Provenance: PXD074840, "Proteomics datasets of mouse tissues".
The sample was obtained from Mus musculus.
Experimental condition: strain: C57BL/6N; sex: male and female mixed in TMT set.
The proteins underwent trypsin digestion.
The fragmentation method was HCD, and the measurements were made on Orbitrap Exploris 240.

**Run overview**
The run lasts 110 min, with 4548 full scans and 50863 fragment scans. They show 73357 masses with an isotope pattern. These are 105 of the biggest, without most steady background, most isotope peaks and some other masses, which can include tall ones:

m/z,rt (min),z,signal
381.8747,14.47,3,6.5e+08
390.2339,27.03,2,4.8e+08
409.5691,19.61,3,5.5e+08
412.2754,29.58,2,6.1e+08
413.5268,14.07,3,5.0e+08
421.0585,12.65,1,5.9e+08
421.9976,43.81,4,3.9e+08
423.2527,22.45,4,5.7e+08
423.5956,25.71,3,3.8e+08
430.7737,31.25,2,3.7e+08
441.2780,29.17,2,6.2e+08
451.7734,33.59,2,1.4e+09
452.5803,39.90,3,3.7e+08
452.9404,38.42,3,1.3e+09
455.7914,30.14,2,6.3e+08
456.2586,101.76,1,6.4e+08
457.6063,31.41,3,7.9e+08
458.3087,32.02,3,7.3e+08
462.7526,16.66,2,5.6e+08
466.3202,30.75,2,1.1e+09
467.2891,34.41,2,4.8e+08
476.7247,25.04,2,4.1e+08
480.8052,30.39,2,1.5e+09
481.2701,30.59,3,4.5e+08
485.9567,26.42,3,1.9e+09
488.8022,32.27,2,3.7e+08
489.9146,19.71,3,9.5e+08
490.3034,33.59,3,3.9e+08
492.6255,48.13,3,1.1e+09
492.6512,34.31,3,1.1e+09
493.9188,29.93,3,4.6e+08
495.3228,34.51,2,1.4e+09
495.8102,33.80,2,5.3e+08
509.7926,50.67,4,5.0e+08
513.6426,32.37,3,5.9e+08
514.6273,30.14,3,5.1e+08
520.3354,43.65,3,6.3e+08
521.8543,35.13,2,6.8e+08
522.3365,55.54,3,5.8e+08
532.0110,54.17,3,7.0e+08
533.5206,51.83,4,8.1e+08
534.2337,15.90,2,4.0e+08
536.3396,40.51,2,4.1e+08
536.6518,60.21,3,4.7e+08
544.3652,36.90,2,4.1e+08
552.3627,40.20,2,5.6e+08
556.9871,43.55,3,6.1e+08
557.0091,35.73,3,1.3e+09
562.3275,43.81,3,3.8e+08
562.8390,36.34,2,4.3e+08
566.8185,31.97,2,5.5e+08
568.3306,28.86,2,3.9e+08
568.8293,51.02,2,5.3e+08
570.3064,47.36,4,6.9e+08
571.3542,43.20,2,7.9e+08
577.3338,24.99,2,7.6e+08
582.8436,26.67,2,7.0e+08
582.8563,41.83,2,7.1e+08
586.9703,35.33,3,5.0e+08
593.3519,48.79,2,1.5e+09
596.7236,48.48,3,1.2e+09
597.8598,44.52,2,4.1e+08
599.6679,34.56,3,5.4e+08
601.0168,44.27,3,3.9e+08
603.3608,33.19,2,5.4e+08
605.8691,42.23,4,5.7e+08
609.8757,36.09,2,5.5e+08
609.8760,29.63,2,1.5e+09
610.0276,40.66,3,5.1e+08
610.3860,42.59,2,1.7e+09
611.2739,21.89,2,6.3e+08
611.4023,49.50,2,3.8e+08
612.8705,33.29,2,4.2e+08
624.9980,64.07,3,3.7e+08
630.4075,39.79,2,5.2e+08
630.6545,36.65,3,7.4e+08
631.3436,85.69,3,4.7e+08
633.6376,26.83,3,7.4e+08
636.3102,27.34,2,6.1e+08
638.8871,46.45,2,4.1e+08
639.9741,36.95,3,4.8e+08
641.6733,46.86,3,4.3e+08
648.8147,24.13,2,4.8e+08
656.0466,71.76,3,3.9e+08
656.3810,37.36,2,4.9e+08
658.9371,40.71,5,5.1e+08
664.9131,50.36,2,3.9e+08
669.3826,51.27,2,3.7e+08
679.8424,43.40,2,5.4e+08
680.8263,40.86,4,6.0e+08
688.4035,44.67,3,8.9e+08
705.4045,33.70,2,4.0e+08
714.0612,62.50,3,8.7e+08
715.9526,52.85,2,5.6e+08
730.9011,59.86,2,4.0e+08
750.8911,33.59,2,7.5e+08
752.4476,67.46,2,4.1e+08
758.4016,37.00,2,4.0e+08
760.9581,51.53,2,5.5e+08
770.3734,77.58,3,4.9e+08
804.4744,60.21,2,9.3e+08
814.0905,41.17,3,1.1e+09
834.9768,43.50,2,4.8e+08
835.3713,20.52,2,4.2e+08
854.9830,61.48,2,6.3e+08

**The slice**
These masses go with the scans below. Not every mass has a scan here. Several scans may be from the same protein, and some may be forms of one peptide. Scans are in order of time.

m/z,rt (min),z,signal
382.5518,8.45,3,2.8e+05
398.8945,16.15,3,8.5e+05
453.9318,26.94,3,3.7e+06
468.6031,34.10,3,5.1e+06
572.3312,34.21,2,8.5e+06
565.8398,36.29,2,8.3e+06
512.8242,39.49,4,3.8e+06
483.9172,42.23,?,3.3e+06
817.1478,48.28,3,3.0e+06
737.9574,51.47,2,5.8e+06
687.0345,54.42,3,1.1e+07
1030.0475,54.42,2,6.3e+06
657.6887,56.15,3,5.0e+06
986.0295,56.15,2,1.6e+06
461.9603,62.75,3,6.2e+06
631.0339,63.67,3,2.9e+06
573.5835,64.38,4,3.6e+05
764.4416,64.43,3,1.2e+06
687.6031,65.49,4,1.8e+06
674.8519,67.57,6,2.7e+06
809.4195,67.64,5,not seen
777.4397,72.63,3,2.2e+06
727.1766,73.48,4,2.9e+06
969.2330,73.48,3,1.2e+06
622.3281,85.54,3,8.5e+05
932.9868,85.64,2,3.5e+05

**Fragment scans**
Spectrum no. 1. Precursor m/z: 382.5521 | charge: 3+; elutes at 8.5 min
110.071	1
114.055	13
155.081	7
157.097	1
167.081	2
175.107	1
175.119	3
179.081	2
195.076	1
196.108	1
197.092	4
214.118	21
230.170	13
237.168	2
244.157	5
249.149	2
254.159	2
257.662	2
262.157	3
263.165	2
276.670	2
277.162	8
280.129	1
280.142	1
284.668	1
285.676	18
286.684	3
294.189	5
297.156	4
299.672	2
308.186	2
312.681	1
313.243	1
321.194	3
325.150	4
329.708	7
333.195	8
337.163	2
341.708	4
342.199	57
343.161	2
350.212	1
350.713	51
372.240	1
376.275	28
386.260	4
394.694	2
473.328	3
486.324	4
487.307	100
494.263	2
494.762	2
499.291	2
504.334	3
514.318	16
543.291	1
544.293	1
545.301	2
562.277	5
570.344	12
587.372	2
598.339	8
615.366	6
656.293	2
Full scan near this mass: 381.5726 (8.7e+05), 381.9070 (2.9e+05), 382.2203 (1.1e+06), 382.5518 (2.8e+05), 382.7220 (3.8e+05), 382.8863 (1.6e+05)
Fragment annotation: 376.275 y1 +K[TMT6plex] | 473.328 y2 +P | 237.168 y2^2 | 587.372 y3 +N | 294.189 y3^2 | 372.240 y4^2 +R | 280.142 b4^2 | 337.163 b5^2 +N | 570.344 y3-NH3 | 285.676 y3-NH3^2 | 499.291 y6-NH3^2 | 656.293 b5-NH3 | 230.170 whole tag
Candidate: MRDRNPK[TMT6plex] (0.90)

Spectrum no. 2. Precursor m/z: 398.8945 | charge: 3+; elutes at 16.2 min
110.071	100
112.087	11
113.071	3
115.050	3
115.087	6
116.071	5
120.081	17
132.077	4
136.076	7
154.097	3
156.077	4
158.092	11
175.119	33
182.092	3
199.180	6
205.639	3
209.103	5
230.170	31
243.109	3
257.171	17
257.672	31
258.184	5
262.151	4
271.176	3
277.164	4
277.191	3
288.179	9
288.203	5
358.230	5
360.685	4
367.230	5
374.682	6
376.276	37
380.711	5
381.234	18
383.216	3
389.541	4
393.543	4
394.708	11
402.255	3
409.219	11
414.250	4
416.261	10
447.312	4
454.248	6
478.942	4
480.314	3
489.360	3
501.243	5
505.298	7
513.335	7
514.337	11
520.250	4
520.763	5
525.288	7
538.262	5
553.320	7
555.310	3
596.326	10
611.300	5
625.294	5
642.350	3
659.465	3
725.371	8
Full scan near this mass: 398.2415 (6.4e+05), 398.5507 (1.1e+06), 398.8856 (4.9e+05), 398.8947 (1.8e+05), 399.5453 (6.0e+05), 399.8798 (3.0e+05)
Fragment annotation: 175.119 y1 +R | 288.203 y2 +L | 416.261 y3 +Q | 553.320 y4 +H | 277.164 y4^2 | 358.230 b1 +[TMT6plex]-Q | 505.298 b2 +F | 642.350 b3 +H | 158.092 y1-NH3 | 271.176 y2-NH3 | 110.071 H immonium | 112.087 R-NH3 immonium | 120.081 F immonium | 230.170 whole tag
Candidate: [TMT6plex]-QFHHQLR (0.99)

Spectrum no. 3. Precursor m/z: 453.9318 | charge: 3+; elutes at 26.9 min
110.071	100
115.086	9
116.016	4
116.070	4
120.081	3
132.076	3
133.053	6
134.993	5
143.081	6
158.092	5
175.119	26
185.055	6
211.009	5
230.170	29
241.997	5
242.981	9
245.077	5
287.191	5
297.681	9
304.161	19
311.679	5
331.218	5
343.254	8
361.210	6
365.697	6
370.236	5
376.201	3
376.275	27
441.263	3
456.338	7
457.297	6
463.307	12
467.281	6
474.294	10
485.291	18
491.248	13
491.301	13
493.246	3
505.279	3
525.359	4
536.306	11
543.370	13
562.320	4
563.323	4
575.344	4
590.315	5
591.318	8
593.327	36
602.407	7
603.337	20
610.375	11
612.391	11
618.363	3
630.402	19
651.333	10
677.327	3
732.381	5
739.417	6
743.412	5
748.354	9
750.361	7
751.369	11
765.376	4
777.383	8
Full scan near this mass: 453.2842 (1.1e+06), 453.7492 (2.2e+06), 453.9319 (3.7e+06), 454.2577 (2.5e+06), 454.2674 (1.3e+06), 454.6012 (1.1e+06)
Fragment annotation: 376.275 y1 +K[TMT6plex] | 536.306 y2 +C[Carbamidomethyl] | 593.327 y3 +G | 365.697 y4^2 +H | 343.254 b1 +[TMT6plex]-I | 456.338 b2 +I | 543.370 b3 +S | 630.402 b4 +S | 525.359 b3-H2O | 612.391 b4-H2O | 602.407 a4 | 110.071 H immonium | 230.170 whole tag
Candidate: [TMT6plex]-IISSHGC[Carbamidomethyl]K[TMT6plex] (0.99)

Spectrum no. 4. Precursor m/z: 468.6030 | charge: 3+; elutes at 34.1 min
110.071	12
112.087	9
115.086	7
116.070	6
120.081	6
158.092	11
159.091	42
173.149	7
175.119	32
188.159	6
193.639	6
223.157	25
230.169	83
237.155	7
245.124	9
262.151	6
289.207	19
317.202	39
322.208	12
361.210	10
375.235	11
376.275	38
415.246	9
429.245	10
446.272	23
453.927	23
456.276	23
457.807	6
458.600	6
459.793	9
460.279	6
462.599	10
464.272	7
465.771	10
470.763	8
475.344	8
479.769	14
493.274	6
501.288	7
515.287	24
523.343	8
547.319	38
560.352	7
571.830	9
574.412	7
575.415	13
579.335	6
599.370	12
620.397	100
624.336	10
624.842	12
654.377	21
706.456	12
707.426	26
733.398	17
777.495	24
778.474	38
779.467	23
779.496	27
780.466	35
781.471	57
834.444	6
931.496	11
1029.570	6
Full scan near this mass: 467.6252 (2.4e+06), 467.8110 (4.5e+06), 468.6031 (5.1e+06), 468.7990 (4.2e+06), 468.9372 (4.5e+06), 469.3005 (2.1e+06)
Fragment annotation: 175.119 y1 +R | 262.151 y2 +S | 375.235 y3 +L | 446.272 y4 +A | 547.319 y5 +T | 733.398 y6 +W | 834.444 y7 +T | 931.496 y8 +P | 193.639 b1^2 +[TMT6plex]-R | 237.155 b2^2 +S | 429.245 b5^2 +PTW | 479.769 b6^2 +T | 1029.570 b7 +A | 515.287 b7^2 | 571.830 b8^2 +L | 158.092 y1-NH3 | 245.124 y2-NH3 | 456.276 b2-NH3 | 654.377 b4-NH3 | 470.763 b6-H2O^2 | 462.599 precursor-H2O^3 | 112.087 R-NH3 immonium | 159.091 W immonium | 230.169 whole tag
Candidate: [TMT6plex]-RSPTWTALSR (0.99)

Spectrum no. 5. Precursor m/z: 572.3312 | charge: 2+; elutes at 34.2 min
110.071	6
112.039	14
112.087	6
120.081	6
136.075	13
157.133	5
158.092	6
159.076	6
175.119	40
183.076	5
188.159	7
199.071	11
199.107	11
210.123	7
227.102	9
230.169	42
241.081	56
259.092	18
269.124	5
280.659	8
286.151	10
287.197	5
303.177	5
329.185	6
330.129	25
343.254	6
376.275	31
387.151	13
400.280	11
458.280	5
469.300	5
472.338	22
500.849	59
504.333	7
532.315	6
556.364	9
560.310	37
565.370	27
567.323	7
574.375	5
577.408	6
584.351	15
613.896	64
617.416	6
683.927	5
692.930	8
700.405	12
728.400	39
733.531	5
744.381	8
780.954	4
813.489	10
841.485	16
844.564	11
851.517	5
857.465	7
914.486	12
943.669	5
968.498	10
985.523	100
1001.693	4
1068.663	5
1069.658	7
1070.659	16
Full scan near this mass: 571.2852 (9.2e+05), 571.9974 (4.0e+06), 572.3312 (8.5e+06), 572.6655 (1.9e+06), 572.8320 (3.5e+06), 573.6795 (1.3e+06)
Fragment annotation: 175.119 y1 +R | 303.177 y2 +Q | 584.351 y5 +PAL | 744.381 y6 +C[Carbamidomethyl] | 857.465 y7 +L | 287.197 b1 +[TMT6plex]-G | 400.280 b2 +L | 560.310 b3 +C[Carbamidomethyl] | 728.400 b5 +PA | 841.485 b6 +L | 158.092 y1-NH3 | 286.151 y2-NH3 | 567.323 y5-NH3 | 532.315 a3 | 700.405 a5 | 813.489 a6 | 112.087 R-NH3 immonium | 230.169 whole tag
Candidate: [TMT6plex]-GLC[Carbamidomethyl]PALQR (0.99)

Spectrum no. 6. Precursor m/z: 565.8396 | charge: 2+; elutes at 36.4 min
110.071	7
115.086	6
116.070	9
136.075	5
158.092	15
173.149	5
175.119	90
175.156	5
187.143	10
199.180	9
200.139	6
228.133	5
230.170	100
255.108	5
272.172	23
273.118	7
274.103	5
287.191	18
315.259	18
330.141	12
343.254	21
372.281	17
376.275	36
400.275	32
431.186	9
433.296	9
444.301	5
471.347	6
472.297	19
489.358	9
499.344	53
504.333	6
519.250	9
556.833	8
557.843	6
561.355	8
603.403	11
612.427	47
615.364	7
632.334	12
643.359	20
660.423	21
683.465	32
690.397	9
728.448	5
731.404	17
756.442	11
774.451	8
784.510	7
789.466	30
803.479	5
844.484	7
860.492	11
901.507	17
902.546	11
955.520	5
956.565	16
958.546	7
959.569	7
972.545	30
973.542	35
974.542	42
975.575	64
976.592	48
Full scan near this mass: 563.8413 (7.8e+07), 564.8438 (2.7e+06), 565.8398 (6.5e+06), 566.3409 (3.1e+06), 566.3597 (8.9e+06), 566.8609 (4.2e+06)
Fragment annotation: 175.119 y1 +R | 519.250 y5 | 632.334 y6 +I | 731.404 y7 +V | 844.484 y8 +I | 287.191 b1 +[TMT6plex]-G | 400.275 b2 +I | 499.344 b3 +V | 612.427 b4 +I | 683.465 b5 +A | 784.510 b6 +T | 956.565 b8 +GD | 158.092 y1-NH3 | 273.118 y2-NH3 | 330.141 y3-NH3 | 431.186 y4-NH3 | 372.281 a2 | 471.347 a3 | 556.833 precursor-H2O^2 | 274.103 internal-TGD | 230.170 whole tag
Candidate: [TMT6plex]-GIVIATGDR (0.99)

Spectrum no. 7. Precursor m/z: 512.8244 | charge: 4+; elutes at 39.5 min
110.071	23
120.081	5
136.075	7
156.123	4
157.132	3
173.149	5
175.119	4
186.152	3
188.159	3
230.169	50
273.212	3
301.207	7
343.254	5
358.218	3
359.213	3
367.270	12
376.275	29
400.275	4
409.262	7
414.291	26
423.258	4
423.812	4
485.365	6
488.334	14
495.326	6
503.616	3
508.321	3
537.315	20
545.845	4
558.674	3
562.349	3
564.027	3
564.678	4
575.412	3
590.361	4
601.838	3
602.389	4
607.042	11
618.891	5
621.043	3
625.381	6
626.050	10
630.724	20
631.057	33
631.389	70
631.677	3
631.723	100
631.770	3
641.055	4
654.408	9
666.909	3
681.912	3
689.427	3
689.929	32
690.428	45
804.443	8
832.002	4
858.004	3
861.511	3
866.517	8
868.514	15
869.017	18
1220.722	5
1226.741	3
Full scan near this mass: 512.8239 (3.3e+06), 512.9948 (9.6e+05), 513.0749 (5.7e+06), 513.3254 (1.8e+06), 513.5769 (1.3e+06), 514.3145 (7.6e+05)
Fragment annotation: 376.275 y1 +K[TMT6plex] | 367.270 y2^2 +K[TMT6plex] | 423.812 y3^2 +L | 488.334 y4^2 +E | 545.845 y5^2 +D | 602.389 y6^2 +L | 666.909 y7^2 +E | 564.027 y8^3 +K[TMT6plex] | 359.213 b1 +[TMT6plex]-E | 423.258 b3^2 +K[TMT6plex]E | 537.315 b5^2 +LD | 601.838 b6^2 +E | 508.321 precursor-H2O^4 | 230.169 whole tag
Candidate: [TMT6plex]-EK[TMT6plex]ELDELK[TMT6plex]K[TMT6plex] (0.90)

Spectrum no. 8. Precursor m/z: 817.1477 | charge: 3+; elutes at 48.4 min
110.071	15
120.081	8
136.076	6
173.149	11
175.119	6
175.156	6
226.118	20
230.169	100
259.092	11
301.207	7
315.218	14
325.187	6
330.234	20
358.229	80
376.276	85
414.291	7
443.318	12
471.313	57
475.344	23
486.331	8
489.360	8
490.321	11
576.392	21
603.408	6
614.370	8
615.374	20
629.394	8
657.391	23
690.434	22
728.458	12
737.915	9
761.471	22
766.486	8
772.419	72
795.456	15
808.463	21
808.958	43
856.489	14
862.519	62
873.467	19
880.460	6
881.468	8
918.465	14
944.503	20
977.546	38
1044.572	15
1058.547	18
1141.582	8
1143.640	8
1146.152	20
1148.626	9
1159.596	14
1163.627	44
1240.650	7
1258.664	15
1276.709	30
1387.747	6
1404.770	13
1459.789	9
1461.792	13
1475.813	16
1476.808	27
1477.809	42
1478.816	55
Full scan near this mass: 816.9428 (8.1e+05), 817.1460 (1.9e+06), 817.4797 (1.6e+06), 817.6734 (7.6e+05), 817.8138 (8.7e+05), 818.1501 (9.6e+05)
Fragment annotation: 376.276 y1 +K[TMT6plex] | 490.321 y2 +N | 603.408 y3 +I | 766.486 y10^2 | 918.465 b6 | 737.915 b9^2 +K[TMT6plex]AQ | 230.169 whole tag
Candidate: [TMT6plex]-TLTEEDK[TMT6plex]AQATSLINK[TMT6plex] (0.90)

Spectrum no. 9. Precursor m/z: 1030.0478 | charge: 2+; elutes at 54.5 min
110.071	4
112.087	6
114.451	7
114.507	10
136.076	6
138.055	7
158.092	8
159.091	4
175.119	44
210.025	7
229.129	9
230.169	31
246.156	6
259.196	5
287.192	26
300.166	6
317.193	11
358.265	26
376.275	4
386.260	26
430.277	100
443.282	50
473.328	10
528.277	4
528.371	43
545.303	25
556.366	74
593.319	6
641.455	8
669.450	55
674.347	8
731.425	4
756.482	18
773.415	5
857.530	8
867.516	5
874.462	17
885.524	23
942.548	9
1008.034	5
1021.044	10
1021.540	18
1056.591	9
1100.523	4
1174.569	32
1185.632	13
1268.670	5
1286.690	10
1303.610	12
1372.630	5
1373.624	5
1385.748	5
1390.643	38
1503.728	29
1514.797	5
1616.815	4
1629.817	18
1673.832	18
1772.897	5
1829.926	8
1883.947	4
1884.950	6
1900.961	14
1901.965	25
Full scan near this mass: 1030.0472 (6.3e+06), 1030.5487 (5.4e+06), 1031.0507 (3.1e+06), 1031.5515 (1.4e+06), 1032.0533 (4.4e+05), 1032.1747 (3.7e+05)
Fragment annotation: 175.119 y1 +R | 246.156 y2 +A | 317.193 y3 +A | 430.277 y4 +I | 545.303 y5 +D | 674.347 y6 +E | 773.415 y7 +V | 874.462 y8 +T | 1174.569 y11 +GNE | 1303.610 y12 +E | 1390.643 y13 +S | 1503.728 y14 +I | 1616.815 y15 +I | 1673.832 y16 +G | 1772.897 y17 +V | 287.192 b1 +[TMT6plex]-G | 386.260 b2 +V | 443.282 b3 +G | 556.366 b4 +I | 669.450 b5 +I | 756.482 b6 +S | 885.524 b7 +E | 942.548 b8 +G | 1056.591 b9 +N | 1185.632 b10 +E | 1286.690 b11 +T | 1385.748 b12 +V | 1514.797 b13 +E | 1629.817 b14 +D | 158.092 y1-NH3 | 229.129 y2-NH3 | 300.166 y3-NH3 | 528.277 y5-NH3 | 1100.523 y10-NH3 | 1372.630 y13-H2O | 1373.624 y13-NH3 | 867.516 b7-H2O | 1268.670 b11-H2O | 259.196 a1 | 358.265 a2 | 528.371 a4 | 641.455 a5 | 857.530 a7 | 1021.044 precursor-H2O^2 | 1021.540 precursor-NH3^2 | 112.087 R-NH3 immonium | 230.169 whole tag
Candidate: [TMT6plex]-GVGIISEGNETVEDIAAR (0.99)

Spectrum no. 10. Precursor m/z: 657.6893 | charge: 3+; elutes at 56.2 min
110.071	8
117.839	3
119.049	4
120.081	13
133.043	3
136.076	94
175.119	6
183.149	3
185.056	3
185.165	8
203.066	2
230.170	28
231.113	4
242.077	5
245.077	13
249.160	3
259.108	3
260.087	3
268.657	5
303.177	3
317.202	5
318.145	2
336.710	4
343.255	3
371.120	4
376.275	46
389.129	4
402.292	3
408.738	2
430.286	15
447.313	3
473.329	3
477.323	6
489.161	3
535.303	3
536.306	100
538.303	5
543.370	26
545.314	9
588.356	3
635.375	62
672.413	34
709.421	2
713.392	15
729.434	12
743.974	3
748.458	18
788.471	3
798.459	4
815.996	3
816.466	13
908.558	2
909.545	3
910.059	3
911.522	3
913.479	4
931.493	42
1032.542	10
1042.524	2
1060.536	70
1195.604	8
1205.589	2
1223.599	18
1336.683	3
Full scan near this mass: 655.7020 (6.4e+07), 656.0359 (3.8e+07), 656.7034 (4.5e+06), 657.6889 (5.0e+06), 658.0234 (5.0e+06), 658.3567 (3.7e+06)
Fragment annotation: 376.275 y1 +K[TMT6plex] | 536.306 y2 +C[Carbamidomethyl] | 268.657 y2^2 | 635.375 y3 +V | 748.458 y4 +L | 911.522 y5 +Y | 317.202 b1 +[TMT6plex]-S | 430.286 b2 +I | 543.370 b3 +L | 672.413 b4 +E | 729.434 b5 +G | 816.466 b6 +S | 931.493 b7 +D | 1060.536 b8 +E | 1223.599 b9 +Y | 1336.683 b10 +L | 798.459 b6-H2O | 913.479 b7-H2O | 1042.524 b8-H2O | 1205.589 b9-H2O | 402.292 a2 | 788.471 a6 | 1032.542 a8 | 1195.604 a9 | 185.056 internal-SD-H2O | 203.066 internal-SD | 242.077 internal-GSD-H2O | 245.077 internal-DE | 260.087 internal-GSD | 389.129 internal-EGSD | 133.043 C(cam) immonium | 136.076 Y immonium | 230.170 whole tag
Candidate: [TMT6plex]-SILEGSDEYLVC[Carbamidomethyl]K[TMT6plex] (0.99)

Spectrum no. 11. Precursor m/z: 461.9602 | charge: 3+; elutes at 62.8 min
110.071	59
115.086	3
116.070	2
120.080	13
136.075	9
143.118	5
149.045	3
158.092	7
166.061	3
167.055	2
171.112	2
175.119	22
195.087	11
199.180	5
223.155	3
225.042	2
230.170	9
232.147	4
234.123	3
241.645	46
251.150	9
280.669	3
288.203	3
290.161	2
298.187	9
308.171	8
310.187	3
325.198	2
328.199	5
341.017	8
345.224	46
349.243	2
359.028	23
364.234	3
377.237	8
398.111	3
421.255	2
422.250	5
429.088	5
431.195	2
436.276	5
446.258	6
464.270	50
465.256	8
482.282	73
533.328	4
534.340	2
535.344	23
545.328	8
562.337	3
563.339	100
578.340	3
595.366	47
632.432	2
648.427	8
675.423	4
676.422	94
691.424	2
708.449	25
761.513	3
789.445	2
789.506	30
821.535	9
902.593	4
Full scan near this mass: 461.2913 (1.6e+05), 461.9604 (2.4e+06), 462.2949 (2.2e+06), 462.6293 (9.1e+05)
Fragment annotation: 175.119 y1 +R | 288.203 y2 +I | 345.224 y3 +G | 482.282 y4 +H | 241.645 y4^2 | 595.366 y5 +L | 298.187 y5^2 | 708.449 y6 +L | 821.535 y7 +L | 377.237 b1 +[TMT6plex]-F | 464.270 b2 +S | 563.339 b3 +V | 676.422 b4 +L | 789.506 b5 +L | 902.593 b6 +L | 158.092 y1-NH3 | 328.199 y3-NH3 | 465.256 y4-NH3 | 578.340 y5-NH3 | 691.424 y6-NH3 | 446.258 b2-H2O | 545.328 b3-H2O | 349.243 a1 | 436.276 a2 | 535.344 a3 | 648.427 a4 | 761.513 a5 | 143.118 internal-GI-CO | 171.112 internal-GI | 195.087 internal-HG | 223.155 internal-LH-CO | 251.150 internal-LH | 308.171 internal-LHG | 364.234 internal-LLH | 421.255 internal-LLHG | 110.071 H immonium | 120.080 F immonium | 230.170 whole tag
Candidate: [TMT6plex]-FSVLLLHGIR (0.99)

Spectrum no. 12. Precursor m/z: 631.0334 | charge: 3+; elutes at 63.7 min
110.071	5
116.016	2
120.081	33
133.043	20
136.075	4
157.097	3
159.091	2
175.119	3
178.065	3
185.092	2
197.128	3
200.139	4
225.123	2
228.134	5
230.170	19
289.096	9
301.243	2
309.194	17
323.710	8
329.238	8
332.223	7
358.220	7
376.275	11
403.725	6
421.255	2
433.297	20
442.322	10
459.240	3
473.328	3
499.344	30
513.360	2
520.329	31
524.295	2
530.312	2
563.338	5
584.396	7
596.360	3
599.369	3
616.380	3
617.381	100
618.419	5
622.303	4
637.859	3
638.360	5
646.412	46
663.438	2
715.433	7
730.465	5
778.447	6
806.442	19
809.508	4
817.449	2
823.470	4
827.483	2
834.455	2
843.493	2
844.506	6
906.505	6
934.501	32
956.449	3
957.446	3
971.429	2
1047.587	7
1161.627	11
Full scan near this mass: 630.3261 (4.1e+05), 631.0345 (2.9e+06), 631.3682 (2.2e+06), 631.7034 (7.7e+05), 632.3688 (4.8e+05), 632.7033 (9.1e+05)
Fragment annotation: 376.275 y1 +K[TMT6plex] | 433.297 y2 +G | 520.329 y3 +S | 617.381 y4 +P | 309.194 y4^2 | 730.465 y5 +L | 844.506 y6 +N | 329.238 b1 +[TMT6plex]-V | 442.322 b2 +L | 499.344 b3 +G | 646.412 b4 +F | 806.442 b5 +C[Carbamidomethyl] | 934.501 b6 +Q | 1047.587 b7 +L | 1161.627 b8 +N | 599.369 y4-H2O | 827.483 y6-NH3 | 301.243 a1 | 618.419 a4 | 778.447 a5 | 906.505 a6 | 157.097 internal-PS-CO | 185.092 internal-PS | 200.139 internal-LN-CO | 228.134 internal-LN | 289.096 internal-C[Carbamidomethyl]Q | 120.081 F immonium | 133.043 C(cam) immonium | 230.170 whole tag
Candidate: [TMT6plex]-VLGFC[Carbamidomethyl]QLNLPSGK[TMT6plex] (0.99)

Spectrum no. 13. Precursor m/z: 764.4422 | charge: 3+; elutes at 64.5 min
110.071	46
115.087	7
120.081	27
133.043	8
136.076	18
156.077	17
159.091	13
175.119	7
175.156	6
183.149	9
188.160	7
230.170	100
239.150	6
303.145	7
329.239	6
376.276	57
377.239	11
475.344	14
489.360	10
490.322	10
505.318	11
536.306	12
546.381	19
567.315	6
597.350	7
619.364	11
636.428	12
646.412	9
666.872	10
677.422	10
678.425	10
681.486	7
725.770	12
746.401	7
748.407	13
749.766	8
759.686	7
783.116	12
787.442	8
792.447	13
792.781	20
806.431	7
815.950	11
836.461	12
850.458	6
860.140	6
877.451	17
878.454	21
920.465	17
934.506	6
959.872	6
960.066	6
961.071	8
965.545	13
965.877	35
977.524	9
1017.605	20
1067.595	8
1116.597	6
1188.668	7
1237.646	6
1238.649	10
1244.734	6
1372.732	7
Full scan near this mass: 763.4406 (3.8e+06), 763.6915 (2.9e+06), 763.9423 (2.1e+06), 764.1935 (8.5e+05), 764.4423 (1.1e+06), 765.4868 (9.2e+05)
Relative to scan 12, the neutral mass is about 400.23 Da heavier. Recurring here: scan 12's b1, b4 and b6. Shifted by that mass: that scan's y4 to 1017.605 (y7 here), y6 to 1244.734 (y9 here).
Fragment annotation: 175.119 y1 +R | 1017.605 y7 | 1244.734 y9 +NL | 329.239 b1 +[TMT6plex]-V | 646.412 b4 +LGF | 934.506 b6 +C[Carbamidomethyl]Q | 120.081 F immonium | 133.043 C(cam) immonium | 230.170 whole tag
Candidate: [TMT6plex]-VLGFC[Carbamidomethyl]QLNLPSGK[TMT6plex]FPR (0.90)
Likely co-fragmented peptide: [TMT6plex]-FLEEEVRPLLK[TMT6plex]PYGNEMAVK[TMT6plex] [z=4] - 376.276 y1 | 475.344 y2 | 490.322 b2 | 546.381 y3 | 619.364 b3 | 677.422 y4 | 748.407 b4 | 877.451 b5 | 977.524 y7 | 1237.646 y9

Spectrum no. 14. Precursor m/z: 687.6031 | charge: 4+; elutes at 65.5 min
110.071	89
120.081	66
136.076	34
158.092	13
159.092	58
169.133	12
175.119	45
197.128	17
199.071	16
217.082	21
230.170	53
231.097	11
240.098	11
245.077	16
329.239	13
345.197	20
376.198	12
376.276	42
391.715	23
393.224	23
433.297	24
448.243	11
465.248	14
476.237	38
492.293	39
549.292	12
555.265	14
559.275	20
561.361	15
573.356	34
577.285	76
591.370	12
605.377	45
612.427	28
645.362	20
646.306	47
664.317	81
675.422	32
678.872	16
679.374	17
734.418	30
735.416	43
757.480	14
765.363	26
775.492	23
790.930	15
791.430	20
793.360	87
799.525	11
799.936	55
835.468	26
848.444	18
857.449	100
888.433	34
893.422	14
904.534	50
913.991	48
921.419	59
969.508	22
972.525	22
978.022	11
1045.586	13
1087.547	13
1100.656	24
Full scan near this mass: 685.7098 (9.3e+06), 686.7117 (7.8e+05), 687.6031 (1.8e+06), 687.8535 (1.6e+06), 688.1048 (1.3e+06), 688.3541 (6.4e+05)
Fragment annotation: 175.119 y1 +R | 393.224 y3 +FA | 492.293 y4 +V | 605.377 y5 +I | 734.418 y6 +E | 835.468 y7 +T | 972.525 y8 +H | 1087.547 y9 +D | 678.872 y11^2 +LR | 735.416 y12^2 +I | 799.936 y13^2 +E | 857.449 y14^2 +D | 913.991 y15^2 +L | 978.022 y16^2 +Q | 345.197 b1 +[TMT6plex]-D | 476.237 b2 +M | 577.285 b3 +T | 664.317 b4 +S | 793.360 b5 +E | 921.419 b6 +Q | 888.433 b13^2 | 158.092 y1-NH3 | 376.198 y3-NH3 | 790.930 y13-H2O^2 | 848.444 y14-H2O^2 | 969.508 y16-NH3^2 | 559.275 b3-H2O | 646.306 b4-H2O | 448.243 a2 | 549.292 a3 | 765.363 a5 | 893.422 a6 | 199.071 internal-SE-H2O | 217.082 internal-SE | 231.097 internal-TE | 245.077 internal-DE | 110.071 H immonium | 120.081 F immonium | 230.170 whole tag | 679.374 y11^2 13C | 791.430 y13-H2O^2 13C
Candidate: [TMT6plex]-DMTSEQLDEILRDHTEIVFAR (0.99)

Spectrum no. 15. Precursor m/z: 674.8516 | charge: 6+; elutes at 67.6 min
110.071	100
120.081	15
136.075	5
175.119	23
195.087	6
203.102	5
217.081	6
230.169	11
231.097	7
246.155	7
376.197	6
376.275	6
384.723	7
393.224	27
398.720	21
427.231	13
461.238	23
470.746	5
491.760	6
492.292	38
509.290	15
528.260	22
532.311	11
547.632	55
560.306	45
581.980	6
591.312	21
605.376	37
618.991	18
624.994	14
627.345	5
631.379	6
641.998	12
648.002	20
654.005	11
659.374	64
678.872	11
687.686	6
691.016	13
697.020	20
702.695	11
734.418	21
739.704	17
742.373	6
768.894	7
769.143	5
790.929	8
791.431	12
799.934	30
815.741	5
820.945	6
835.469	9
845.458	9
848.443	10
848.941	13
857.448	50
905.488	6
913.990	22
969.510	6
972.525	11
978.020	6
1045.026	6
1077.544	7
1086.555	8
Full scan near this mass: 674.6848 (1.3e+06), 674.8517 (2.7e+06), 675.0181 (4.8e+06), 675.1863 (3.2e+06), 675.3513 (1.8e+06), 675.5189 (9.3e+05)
Fragment annotation: 175.119 y1 +R | 246.155 y2 +A | 393.224 y3 +F | 492.292 y4 +V | 605.376 y5 +I | 734.418 y6 +E | 835.469 y7 +T | 972.525 y8 +H | 678.872 y11^2 +LRD | 799.934 y13^2 +EI | 857.448 y14^2 +D | 913.990 y15^2 +L | 978.020 y16^2 +Q | 461.238 b2 +[TMT6plex]-AC[Carbamidomethyl] | 560.306 b3 +V | 659.374 b4 +V | 398.720 b5^2 +H | 427.231 b6^2 +G | 470.746 b7^2 +S | 528.260 b8^2 +D | 509.290 b10^3 +LK[TMT6plex] | 820.945 b11^2 +D | 547.632 b11^3 | 591.312 b12^3 +M | 624.994 b13^3 +T | 654.005 b14^3 +S | 1045.026 b15^2 +E | 697.020 b15^3 | 739.704 b16^3 +Q | 815.741 b18^3 +LD | 376.197 y3-NH3 | 790.929 y13-H2O^2 | 848.443 y14-H2O^2 | 848.941 y14-NH3^2 | 969.510 y16-NH3^2 | 1077.544 y18-NH3^2 | 532.311 a3 | 631.379 a4 | 195.087 internal-HG | 203.102 internal-TE-CO | 217.081 internal-SE | 231.097 internal-TE | 110.071 H immonium | 120.081 F immonium | 230.169 whole tag | 791.431 y13-H2O^2 13C
Candidate: [TMT6plex]-AC[Carbamidomethyl]VVHGSDLK[TMT6plex]DMTSEQLDEILRDHTEIVFAR isolated at M+1 (0.99)

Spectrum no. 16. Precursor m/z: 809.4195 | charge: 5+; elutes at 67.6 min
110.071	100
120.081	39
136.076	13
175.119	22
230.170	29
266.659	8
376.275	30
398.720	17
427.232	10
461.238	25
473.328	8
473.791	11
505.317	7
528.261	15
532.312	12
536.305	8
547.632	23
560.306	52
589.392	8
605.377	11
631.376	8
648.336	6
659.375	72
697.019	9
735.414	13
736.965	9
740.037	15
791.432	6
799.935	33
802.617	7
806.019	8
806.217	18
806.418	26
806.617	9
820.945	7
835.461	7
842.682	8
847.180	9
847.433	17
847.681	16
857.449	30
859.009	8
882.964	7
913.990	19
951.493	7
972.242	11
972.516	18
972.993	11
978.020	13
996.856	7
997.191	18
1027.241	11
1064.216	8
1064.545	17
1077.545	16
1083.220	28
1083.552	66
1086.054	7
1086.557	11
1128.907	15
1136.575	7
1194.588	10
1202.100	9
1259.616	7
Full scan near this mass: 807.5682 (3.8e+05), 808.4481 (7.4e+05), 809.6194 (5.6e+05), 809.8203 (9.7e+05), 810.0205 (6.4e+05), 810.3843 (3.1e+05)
Against scan 14, the neutral mass is about 1295.68 Da heavier. Recurring here: that scan's y5, y7, y8, y12^2, y13^2, y14^2, y15^2 and y16^2.
Fragment annotation: 175.119 y1 +R | 605.377 y5 | 835.461 y7 +TE | 972.516 y8 +H | 735.414 y12^2 | 799.935 y13^2 +E | 857.449 y14^2 +D | 913.990 y15^2 +L | 978.020 y16^2 +Q | 1086.054 y18^2 +SE | 1136.575 y19^2 +T | 1202.100 y20^2 +M | 1259.616 y21^2 +D | 996.856 y23^3 +LK[TMT6plex] | 1064.216 y25^3 +SD | 1083.220 y26^3 +G | 1128.907 y27^3 +H | 461.238 b2 +[TMT6plex]-AC[Carbamidomethyl] | 560.306 b3 +V | 659.375 b4 +V | 398.720 b5^2 +H | 427.232 b6^2 +G | 528.261 b8^2 +SD | 820.945 b11^2 +LK[TMT6plex]D | 547.632 b11^3 | 697.019 b15^3 | 1077.545 y18-NH3^2 | 532.312 a3 | 631.376 a4 | 806.019 precursor-NH3^5 | 110.071 H immonium | 120.081 F immonium | 230.170 whole tag | 806.217 precursor-NH3^5 13C | 806.418 precursor-NH3^5 13C2 | 806.617 precursor-NH3^5 13C3 | 997.191 y23^3 13C | 1064.545 y25^3 13C | 1083.552 y26^3 13C | 1086.557 y18^2 13C
Candidate: [TMT6plex]-AC[Carbamidomethyl]VVHGSDLK[TMT6plex]DMTSEQLDEILRDHTEIVFAR (0.99)

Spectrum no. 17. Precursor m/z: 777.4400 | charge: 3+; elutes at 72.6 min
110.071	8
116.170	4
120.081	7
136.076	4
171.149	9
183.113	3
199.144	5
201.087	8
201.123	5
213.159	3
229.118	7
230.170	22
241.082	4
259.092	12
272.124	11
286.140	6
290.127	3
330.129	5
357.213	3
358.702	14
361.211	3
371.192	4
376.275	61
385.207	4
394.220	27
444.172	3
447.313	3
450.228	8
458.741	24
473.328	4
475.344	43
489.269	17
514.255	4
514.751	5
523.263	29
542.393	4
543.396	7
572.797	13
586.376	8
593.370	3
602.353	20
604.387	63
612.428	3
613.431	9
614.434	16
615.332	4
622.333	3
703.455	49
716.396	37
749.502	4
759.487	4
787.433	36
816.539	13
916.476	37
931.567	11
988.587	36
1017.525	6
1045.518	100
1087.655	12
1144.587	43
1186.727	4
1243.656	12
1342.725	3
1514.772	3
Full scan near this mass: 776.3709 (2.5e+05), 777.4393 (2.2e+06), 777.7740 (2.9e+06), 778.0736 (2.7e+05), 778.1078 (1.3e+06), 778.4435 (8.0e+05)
Fragment annotation: 376.275 y1 +K[TMT6plex] | 475.344 y2 +V | 604.387 y3 +E | 703.455 y4 +V | 816.539 y5 +L | 931.567 y6 +D | 988.587 y7 +G | 1087.655 y8 +V | 1186.727 y9 +V | 361.211 b1 +[TMT6plex]-M | 489.269 b2 +Q | 602.353 b3 +I | 716.396 b4 +N | 787.433 b5 +A | 916.476 b6 +E | 1045.518 b7 +E | 1144.587 b8 +V | 1243.656 b9 +V | 1342.725 b10 +V | 1514.772 b12 +GD | 586.376 y3-H2O | 1017.525 a7 | 171.149 internal-VV-CO | 199.144 internal-VV | 201.087 internal-AE | 201.123 internal-EV-CO | 213.159 internal-LV | 229.118 internal-EV | 241.082 internal-EE-H2O | 259.092 internal-EE | 272.124 internal-VGD | 286.140 internal-GDL | 330.129 internal-AEE | 371.192 internal-VVGD | 385.207 internal-VGDL | 444.172 internal-NAEE | 230.170 whole tag
Candidate: [TMT6plex]-MQINAEEVVVGDLVEVK[TMT6plex] (0.99)

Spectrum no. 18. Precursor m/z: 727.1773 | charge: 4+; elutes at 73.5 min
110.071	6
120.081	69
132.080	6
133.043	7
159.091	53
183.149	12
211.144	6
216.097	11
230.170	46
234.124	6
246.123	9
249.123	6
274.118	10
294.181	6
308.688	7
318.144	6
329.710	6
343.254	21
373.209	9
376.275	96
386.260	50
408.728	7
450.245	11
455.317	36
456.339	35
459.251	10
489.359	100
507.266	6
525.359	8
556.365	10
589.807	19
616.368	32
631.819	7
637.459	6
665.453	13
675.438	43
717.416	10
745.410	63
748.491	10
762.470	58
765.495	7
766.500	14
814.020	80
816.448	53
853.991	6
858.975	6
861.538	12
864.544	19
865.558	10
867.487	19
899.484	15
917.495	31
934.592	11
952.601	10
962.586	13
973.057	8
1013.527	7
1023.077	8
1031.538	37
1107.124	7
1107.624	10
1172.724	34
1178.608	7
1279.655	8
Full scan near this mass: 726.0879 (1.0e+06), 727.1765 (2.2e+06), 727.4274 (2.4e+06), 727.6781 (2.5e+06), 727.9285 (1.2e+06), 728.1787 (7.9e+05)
Fragment annotation: 376.275 y1 +K[TMT6plex] | 489.359 y2 +L | 675.438 y3 +W | 762.470 y4 +S | 861.538 y5 +V | 962.586 y6 +T | 1172.724 y8 +PI | 765.495 y9^2 +K[TMT6plex] | 814.020 y10^2 +P | 864.544 y11^2 +T | 343.254 b1 +[TMT6plex]-L | 456.339 b2 +I | 616.368 b3 +C[Carbamidomethyl] | 745.410 b4 +E | 816.448 b5 +A | 917.495 b6 +T | 1031.538 b7 +N | 1178.608 b8 +F | 1279.655 b9 +T | 867.487 b11^2 +PK[TMT6plex] | 1023.077 b14^2 +PIT | 329.710 y3-NH3^2 | 899.484 b6-H2O | 1013.527 b7-H2O | 858.975 b11-NH3^2 | 1107.124 b16-H2O^2 | 1107.624 b16-NH3^2 | 717.416 a4 | 183.149 internal-PI-CO | 211.144 internal-PI | 216.097 internal-TN | 246.123 internal-SW-CO | 249.123 internal-FT | 274.118 internal-SW | 455.317 internal-PK[TMT6plex] | 556.365 internal-TPK[TMT6plex] | 665.453 internal-PK[TMT6plex]PI | 766.500 internal-PK[TMT6plex]PIT | 120.081 F immonium | 133.043 C(cam) immonium | 159.091 W immonium | 230.170 whole tag
Candidate: [TMT6plex]-LIC[Carbamidomethyl]EATNFTPK[TMT6plex]PITVSWLK[TMT6plex] (0.99)

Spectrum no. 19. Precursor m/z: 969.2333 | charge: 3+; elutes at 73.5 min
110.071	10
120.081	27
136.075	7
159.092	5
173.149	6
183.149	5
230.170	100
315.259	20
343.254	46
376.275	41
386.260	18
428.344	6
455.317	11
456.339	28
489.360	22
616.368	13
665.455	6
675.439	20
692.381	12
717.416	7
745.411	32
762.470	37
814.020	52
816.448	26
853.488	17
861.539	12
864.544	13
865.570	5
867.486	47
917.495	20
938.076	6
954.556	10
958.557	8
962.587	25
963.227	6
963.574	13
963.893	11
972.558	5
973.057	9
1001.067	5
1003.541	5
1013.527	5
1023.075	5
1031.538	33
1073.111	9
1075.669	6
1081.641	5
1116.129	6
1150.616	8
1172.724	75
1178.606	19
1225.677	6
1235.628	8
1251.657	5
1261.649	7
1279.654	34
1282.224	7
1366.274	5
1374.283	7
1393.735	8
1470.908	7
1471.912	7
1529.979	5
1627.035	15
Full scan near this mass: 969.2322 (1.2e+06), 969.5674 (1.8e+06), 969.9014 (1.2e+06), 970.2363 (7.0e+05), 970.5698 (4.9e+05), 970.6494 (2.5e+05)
Same neutral mass as scan 18, in a different charge state and at about the same time. Shared peaks include that scan's y2, y3, y4, y5, y6, y8, y10^2 and y11^2.
Fragment annotation: 376.275 y1 +K[TMT6plex] | 489.360 y2 +L | 675.439 y3 +W | 762.470 y4 +S | 861.539 y5 +V | 962.587 y6 +T | 1075.669 y7 +I | 1172.724 y8 +P | 1529.979 y9 +K[TMT6plex] | 1627.035 y10 +P | 814.020 y10^2 | 864.544 y11^2 +T | 938.076 y12^2 +F | 1225.677 y17^2 | 1282.224 y18^2 +I | 343.254 b1 +[TMT6plex]-L | 456.339 b2 +I | 616.368 b3 +C[Carbamidomethyl] | 745.411 b4 +E | 816.448 b5 +A | 917.495 b6 +T | 1031.538 b7 +N | 1178.606 b8 +F | 1279.654 b9 +T | 867.486 b11^2 +PK[TMT6plex] | 972.558 b13^2 +PI | 1023.075 b14^2 +T | 1116.129 b16^2 +VS | 1013.527 b7-H2O | 1261.649 b9-H2O | 315.259 a1 | 428.344 a2 | 717.416 a4 | 1003.541 a7 | 1150.616 a8 | 1251.657 a9 | 963.227 precursor-H2O^3 | 455.317 internal-PK[TMT6plex] | 665.455 internal-PK[TMT6plex]PI | 865.570 internal-PK[TMT6plex]PITV | 120.081 F immonium | 159.092 W immonium | 230.170 whole tag | 973.057 b13^2 13C
Candidate: [TMT6plex]-LIC[Carbamidomethyl]EATNFTPK[TMT6plex]PITVSWLK[TMT6plex] (0.99)

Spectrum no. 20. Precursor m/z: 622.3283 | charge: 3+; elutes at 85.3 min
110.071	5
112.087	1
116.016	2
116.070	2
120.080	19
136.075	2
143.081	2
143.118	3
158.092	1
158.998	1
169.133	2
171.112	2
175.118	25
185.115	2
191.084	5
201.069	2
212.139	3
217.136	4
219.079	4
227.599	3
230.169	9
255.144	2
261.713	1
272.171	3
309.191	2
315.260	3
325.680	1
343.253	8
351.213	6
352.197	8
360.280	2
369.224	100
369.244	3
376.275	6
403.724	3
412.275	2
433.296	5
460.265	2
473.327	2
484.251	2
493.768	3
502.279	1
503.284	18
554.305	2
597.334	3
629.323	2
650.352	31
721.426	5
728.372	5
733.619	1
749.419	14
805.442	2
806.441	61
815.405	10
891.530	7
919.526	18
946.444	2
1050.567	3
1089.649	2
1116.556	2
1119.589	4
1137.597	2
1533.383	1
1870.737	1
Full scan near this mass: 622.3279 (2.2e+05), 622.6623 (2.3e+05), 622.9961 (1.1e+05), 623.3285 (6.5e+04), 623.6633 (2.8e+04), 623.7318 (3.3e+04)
Fragment annotation: 175.118 y1 +R | 272.171 y2 +P | 369.224 y3 +P | 185.115 y3^2 | 484.251 y4 +D | 597.334 y5 +I | 728.372 y6 +M | 815.405 y7 +S | 946.444 y8 +M | 1116.556 y10 +GL | 343.253 b1 +[TMT6plex]-L | 503.284 b2 +C[Carbamidomethyl] | 650.352 b3 +F | 749.419 b4 +V | 806.441 b5 +G | 919.526 b6 +L | 1050.567 b7 +M | 1137.597 b8 +S | 158.092 y1-NH3 | 255.144 y2-NH3 | 351.213 y3-H2O | 352.197 y3-NH3 | 1119.589 b8-H2O | 315.260 a1 | 721.426 a4 | 891.530 a6 | 143.118 internal-GL-CO | 171.112 internal-GL | 191.084 internal-MS-CO | 201.069 internal-MS-H2O | 219.079 internal-MS | 112.087 R-NH3 immonium | 120.080 F immonium | 230.169 whole tag
Candidate: [TMT6plex]-LC[Carbamidomethyl]FVGLMSMIDPPR (0.99)

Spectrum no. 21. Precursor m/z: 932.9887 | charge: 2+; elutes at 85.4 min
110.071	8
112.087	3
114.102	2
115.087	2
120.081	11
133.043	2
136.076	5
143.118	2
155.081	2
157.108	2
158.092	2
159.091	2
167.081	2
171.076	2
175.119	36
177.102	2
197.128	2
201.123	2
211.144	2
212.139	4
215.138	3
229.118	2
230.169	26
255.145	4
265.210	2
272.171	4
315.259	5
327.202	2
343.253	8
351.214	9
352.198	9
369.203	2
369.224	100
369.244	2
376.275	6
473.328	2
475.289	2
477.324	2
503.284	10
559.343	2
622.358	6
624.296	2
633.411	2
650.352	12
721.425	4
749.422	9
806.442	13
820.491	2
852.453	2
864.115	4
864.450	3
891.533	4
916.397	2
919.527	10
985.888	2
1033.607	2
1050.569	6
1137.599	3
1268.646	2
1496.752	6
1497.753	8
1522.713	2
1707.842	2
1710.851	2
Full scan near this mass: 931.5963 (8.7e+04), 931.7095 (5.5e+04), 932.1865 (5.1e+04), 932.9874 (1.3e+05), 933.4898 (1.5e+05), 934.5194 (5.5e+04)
The same neutral mass as scan 20, in a different charge state and at about the same time. Shared peaks include scan 20's b4, b5, b6, b7, b8, y1, y2 and y3.
Fragment annotation: 175.119 y1 +R | 272.171 y2 +P | 369.224 y3 +P | 1522.713 y13 | 343.253 b1 +[TMT6plex]-L | 503.284 b2 +C[Carbamidomethyl] | 650.352 b3 +F | 749.422 b4 +V | 806.442 b5 +G | 919.527 b6 +L | 1050.569 b7 +M | 1137.599 b8 +S | 1268.646 b9 +M | 1496.752 b11 +ID | 157.108 y1-H2O | 158.092 y1-NH3 | 255.145 y2-NH3 | 351.214 y3-H2O | 352.198 y3-NH3 | 315.259 a1 | 475.289 a2 | 622.358 a3 | 721.425 a4 | 891.533 a6 | 201.123 internal-ID-CO | 229.118 internal-ID | 112.087 R-NH3 immonium | 120.081 F immonium | 133.043 C(cam) immonium | 230.169 whole tag | 1497.753 b11 13C
Candidate: [TMT6plex]-LC[Carbamidomethyl]FVGLMSMIDPPR (0.99)

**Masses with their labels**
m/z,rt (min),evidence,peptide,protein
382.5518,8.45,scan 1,MRDRNPK[TMT6plex],Atp1a2
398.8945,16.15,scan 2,[TMT6plex]-QFHHQLR,Eif3c
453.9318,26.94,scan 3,[TMT6plex]-IISSHGC[Carbamidomethyl]K[TMT6plex],Atp1a2
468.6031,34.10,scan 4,[TMT6plex]-RSPTWTALSR,Atp1a2
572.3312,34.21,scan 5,[TMT6plex]-GLC[Carbamidomethyl]PALQR,Scgb1b27
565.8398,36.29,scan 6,[TMT6plex]-GIVIATGDR,Atp1a2
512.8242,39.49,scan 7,[TMT6plex]-EK[TMT6plex]ELDELK[TMT6plex]K[TMT6plex],Atp1a2
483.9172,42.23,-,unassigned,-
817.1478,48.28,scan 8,[TMT6plex]-TLTEEDK[TMT6plex]AQATSLINK[TMT6plex],Scgb1b27
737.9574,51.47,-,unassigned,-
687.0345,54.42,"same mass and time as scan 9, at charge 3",[TMT6plex]-GVGIISEGNETVEDIAAR,Atp1a2 (or a close relative)
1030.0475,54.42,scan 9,[TMT6plex]-GVGIISEGNETVEDIAAR,Atp1a2 (or a close relative)
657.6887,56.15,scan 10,[TMT6plex]-SILEGSDEYLVC[Carbamidomethyl]K[TMT6plex],Ighm
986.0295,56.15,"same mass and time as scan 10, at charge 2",[TMT6plex]-SILEGSDEYLVC[Carbamidomethyl]K[TMT6plex],Ighm
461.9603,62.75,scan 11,[TMT6plex]-FSVLLLHGIR,Abhd14b
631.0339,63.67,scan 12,[TMT6plex]-VLGFC[Carbamidomethyl]QLNLPSGK[TMT6plex],Atp1a2
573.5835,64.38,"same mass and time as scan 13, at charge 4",[TMT6plex]-VLGFC[Carbamidomethyl]QLNLPSGK[TMT6plex]FPR,Atp1a2
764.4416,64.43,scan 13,[TMT6plex]-VLGFC[Carbamidomethyl]QLNLPSGK[TMT6plex]FPR,Atp1a2
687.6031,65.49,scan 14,[TMT6plex]-DMTSEQLDEILRDHTEIVFAR,Atp1a2
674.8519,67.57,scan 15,[TMT6plex]-AC[Carbamidomethyl]VVHGSDLK[TMT6plex]DMTSEQLDEILRDHTEIVFAR isolated at M+1,Atp1a2
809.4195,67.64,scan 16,[TMT6plex]-AC[Carbamidomethyl]VVHGSDLK[TMT6plex]DMTSEQLDEILRDHTEIVFAR,Atp1a2
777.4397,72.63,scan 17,[TMT6plex]-MQINAEEVVVGDLVEVK[TMT6plex],Atp1a2
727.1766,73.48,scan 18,[TMT6plex]-LIC[Carbamidomethyl]EATNFTPK[TMT6plex]PITVSWLK[TMT6plex],Ighm
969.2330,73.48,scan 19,[TMT6plex]-LIC[Carbamidomethyl]EATNFTPK[TMT6plex]PITVSWLK[TMT6plex],Ighm
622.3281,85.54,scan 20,[TMT6plex]-LC[Carbamidomethyl]FVGLMSMIDPPR,Atp1a2 (or a close relative)
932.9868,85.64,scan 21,[TMT6plex]-LC[Carbamidomethyl]FVGLMSMIDPPR,Atp1a2 (or a close relative)

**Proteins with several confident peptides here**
- Scans 1, 3, 4, 6, 7, 9, 12, 13, 14, 15, 16, 17, 20 and 21: 12 peptides of Sodium/potassium-transporting ATPase subunit alpha-2 (Atp1a2, Q6PIE5). These scans cover residues 27-35, 176-192, 203-210, 254-262, 412-421, 468-474, 549-564, 580-593, 627-644 and 659-689 of its 1020 residues. 2 of the peptides could also come from a close relative.
- Scans 5 and 8: 2 peptides of ABPA27 (Scgb1b27, Q91WB5). These scans cover residues 23-30 and 70-85 of its 92 residues.
- Scans 10, 18 and 19: 2 peptides of Immunoglobulin heavy constant mu (Ighm, P01872). These scans cover residues 77-89 and 133-151 of its 454 residues.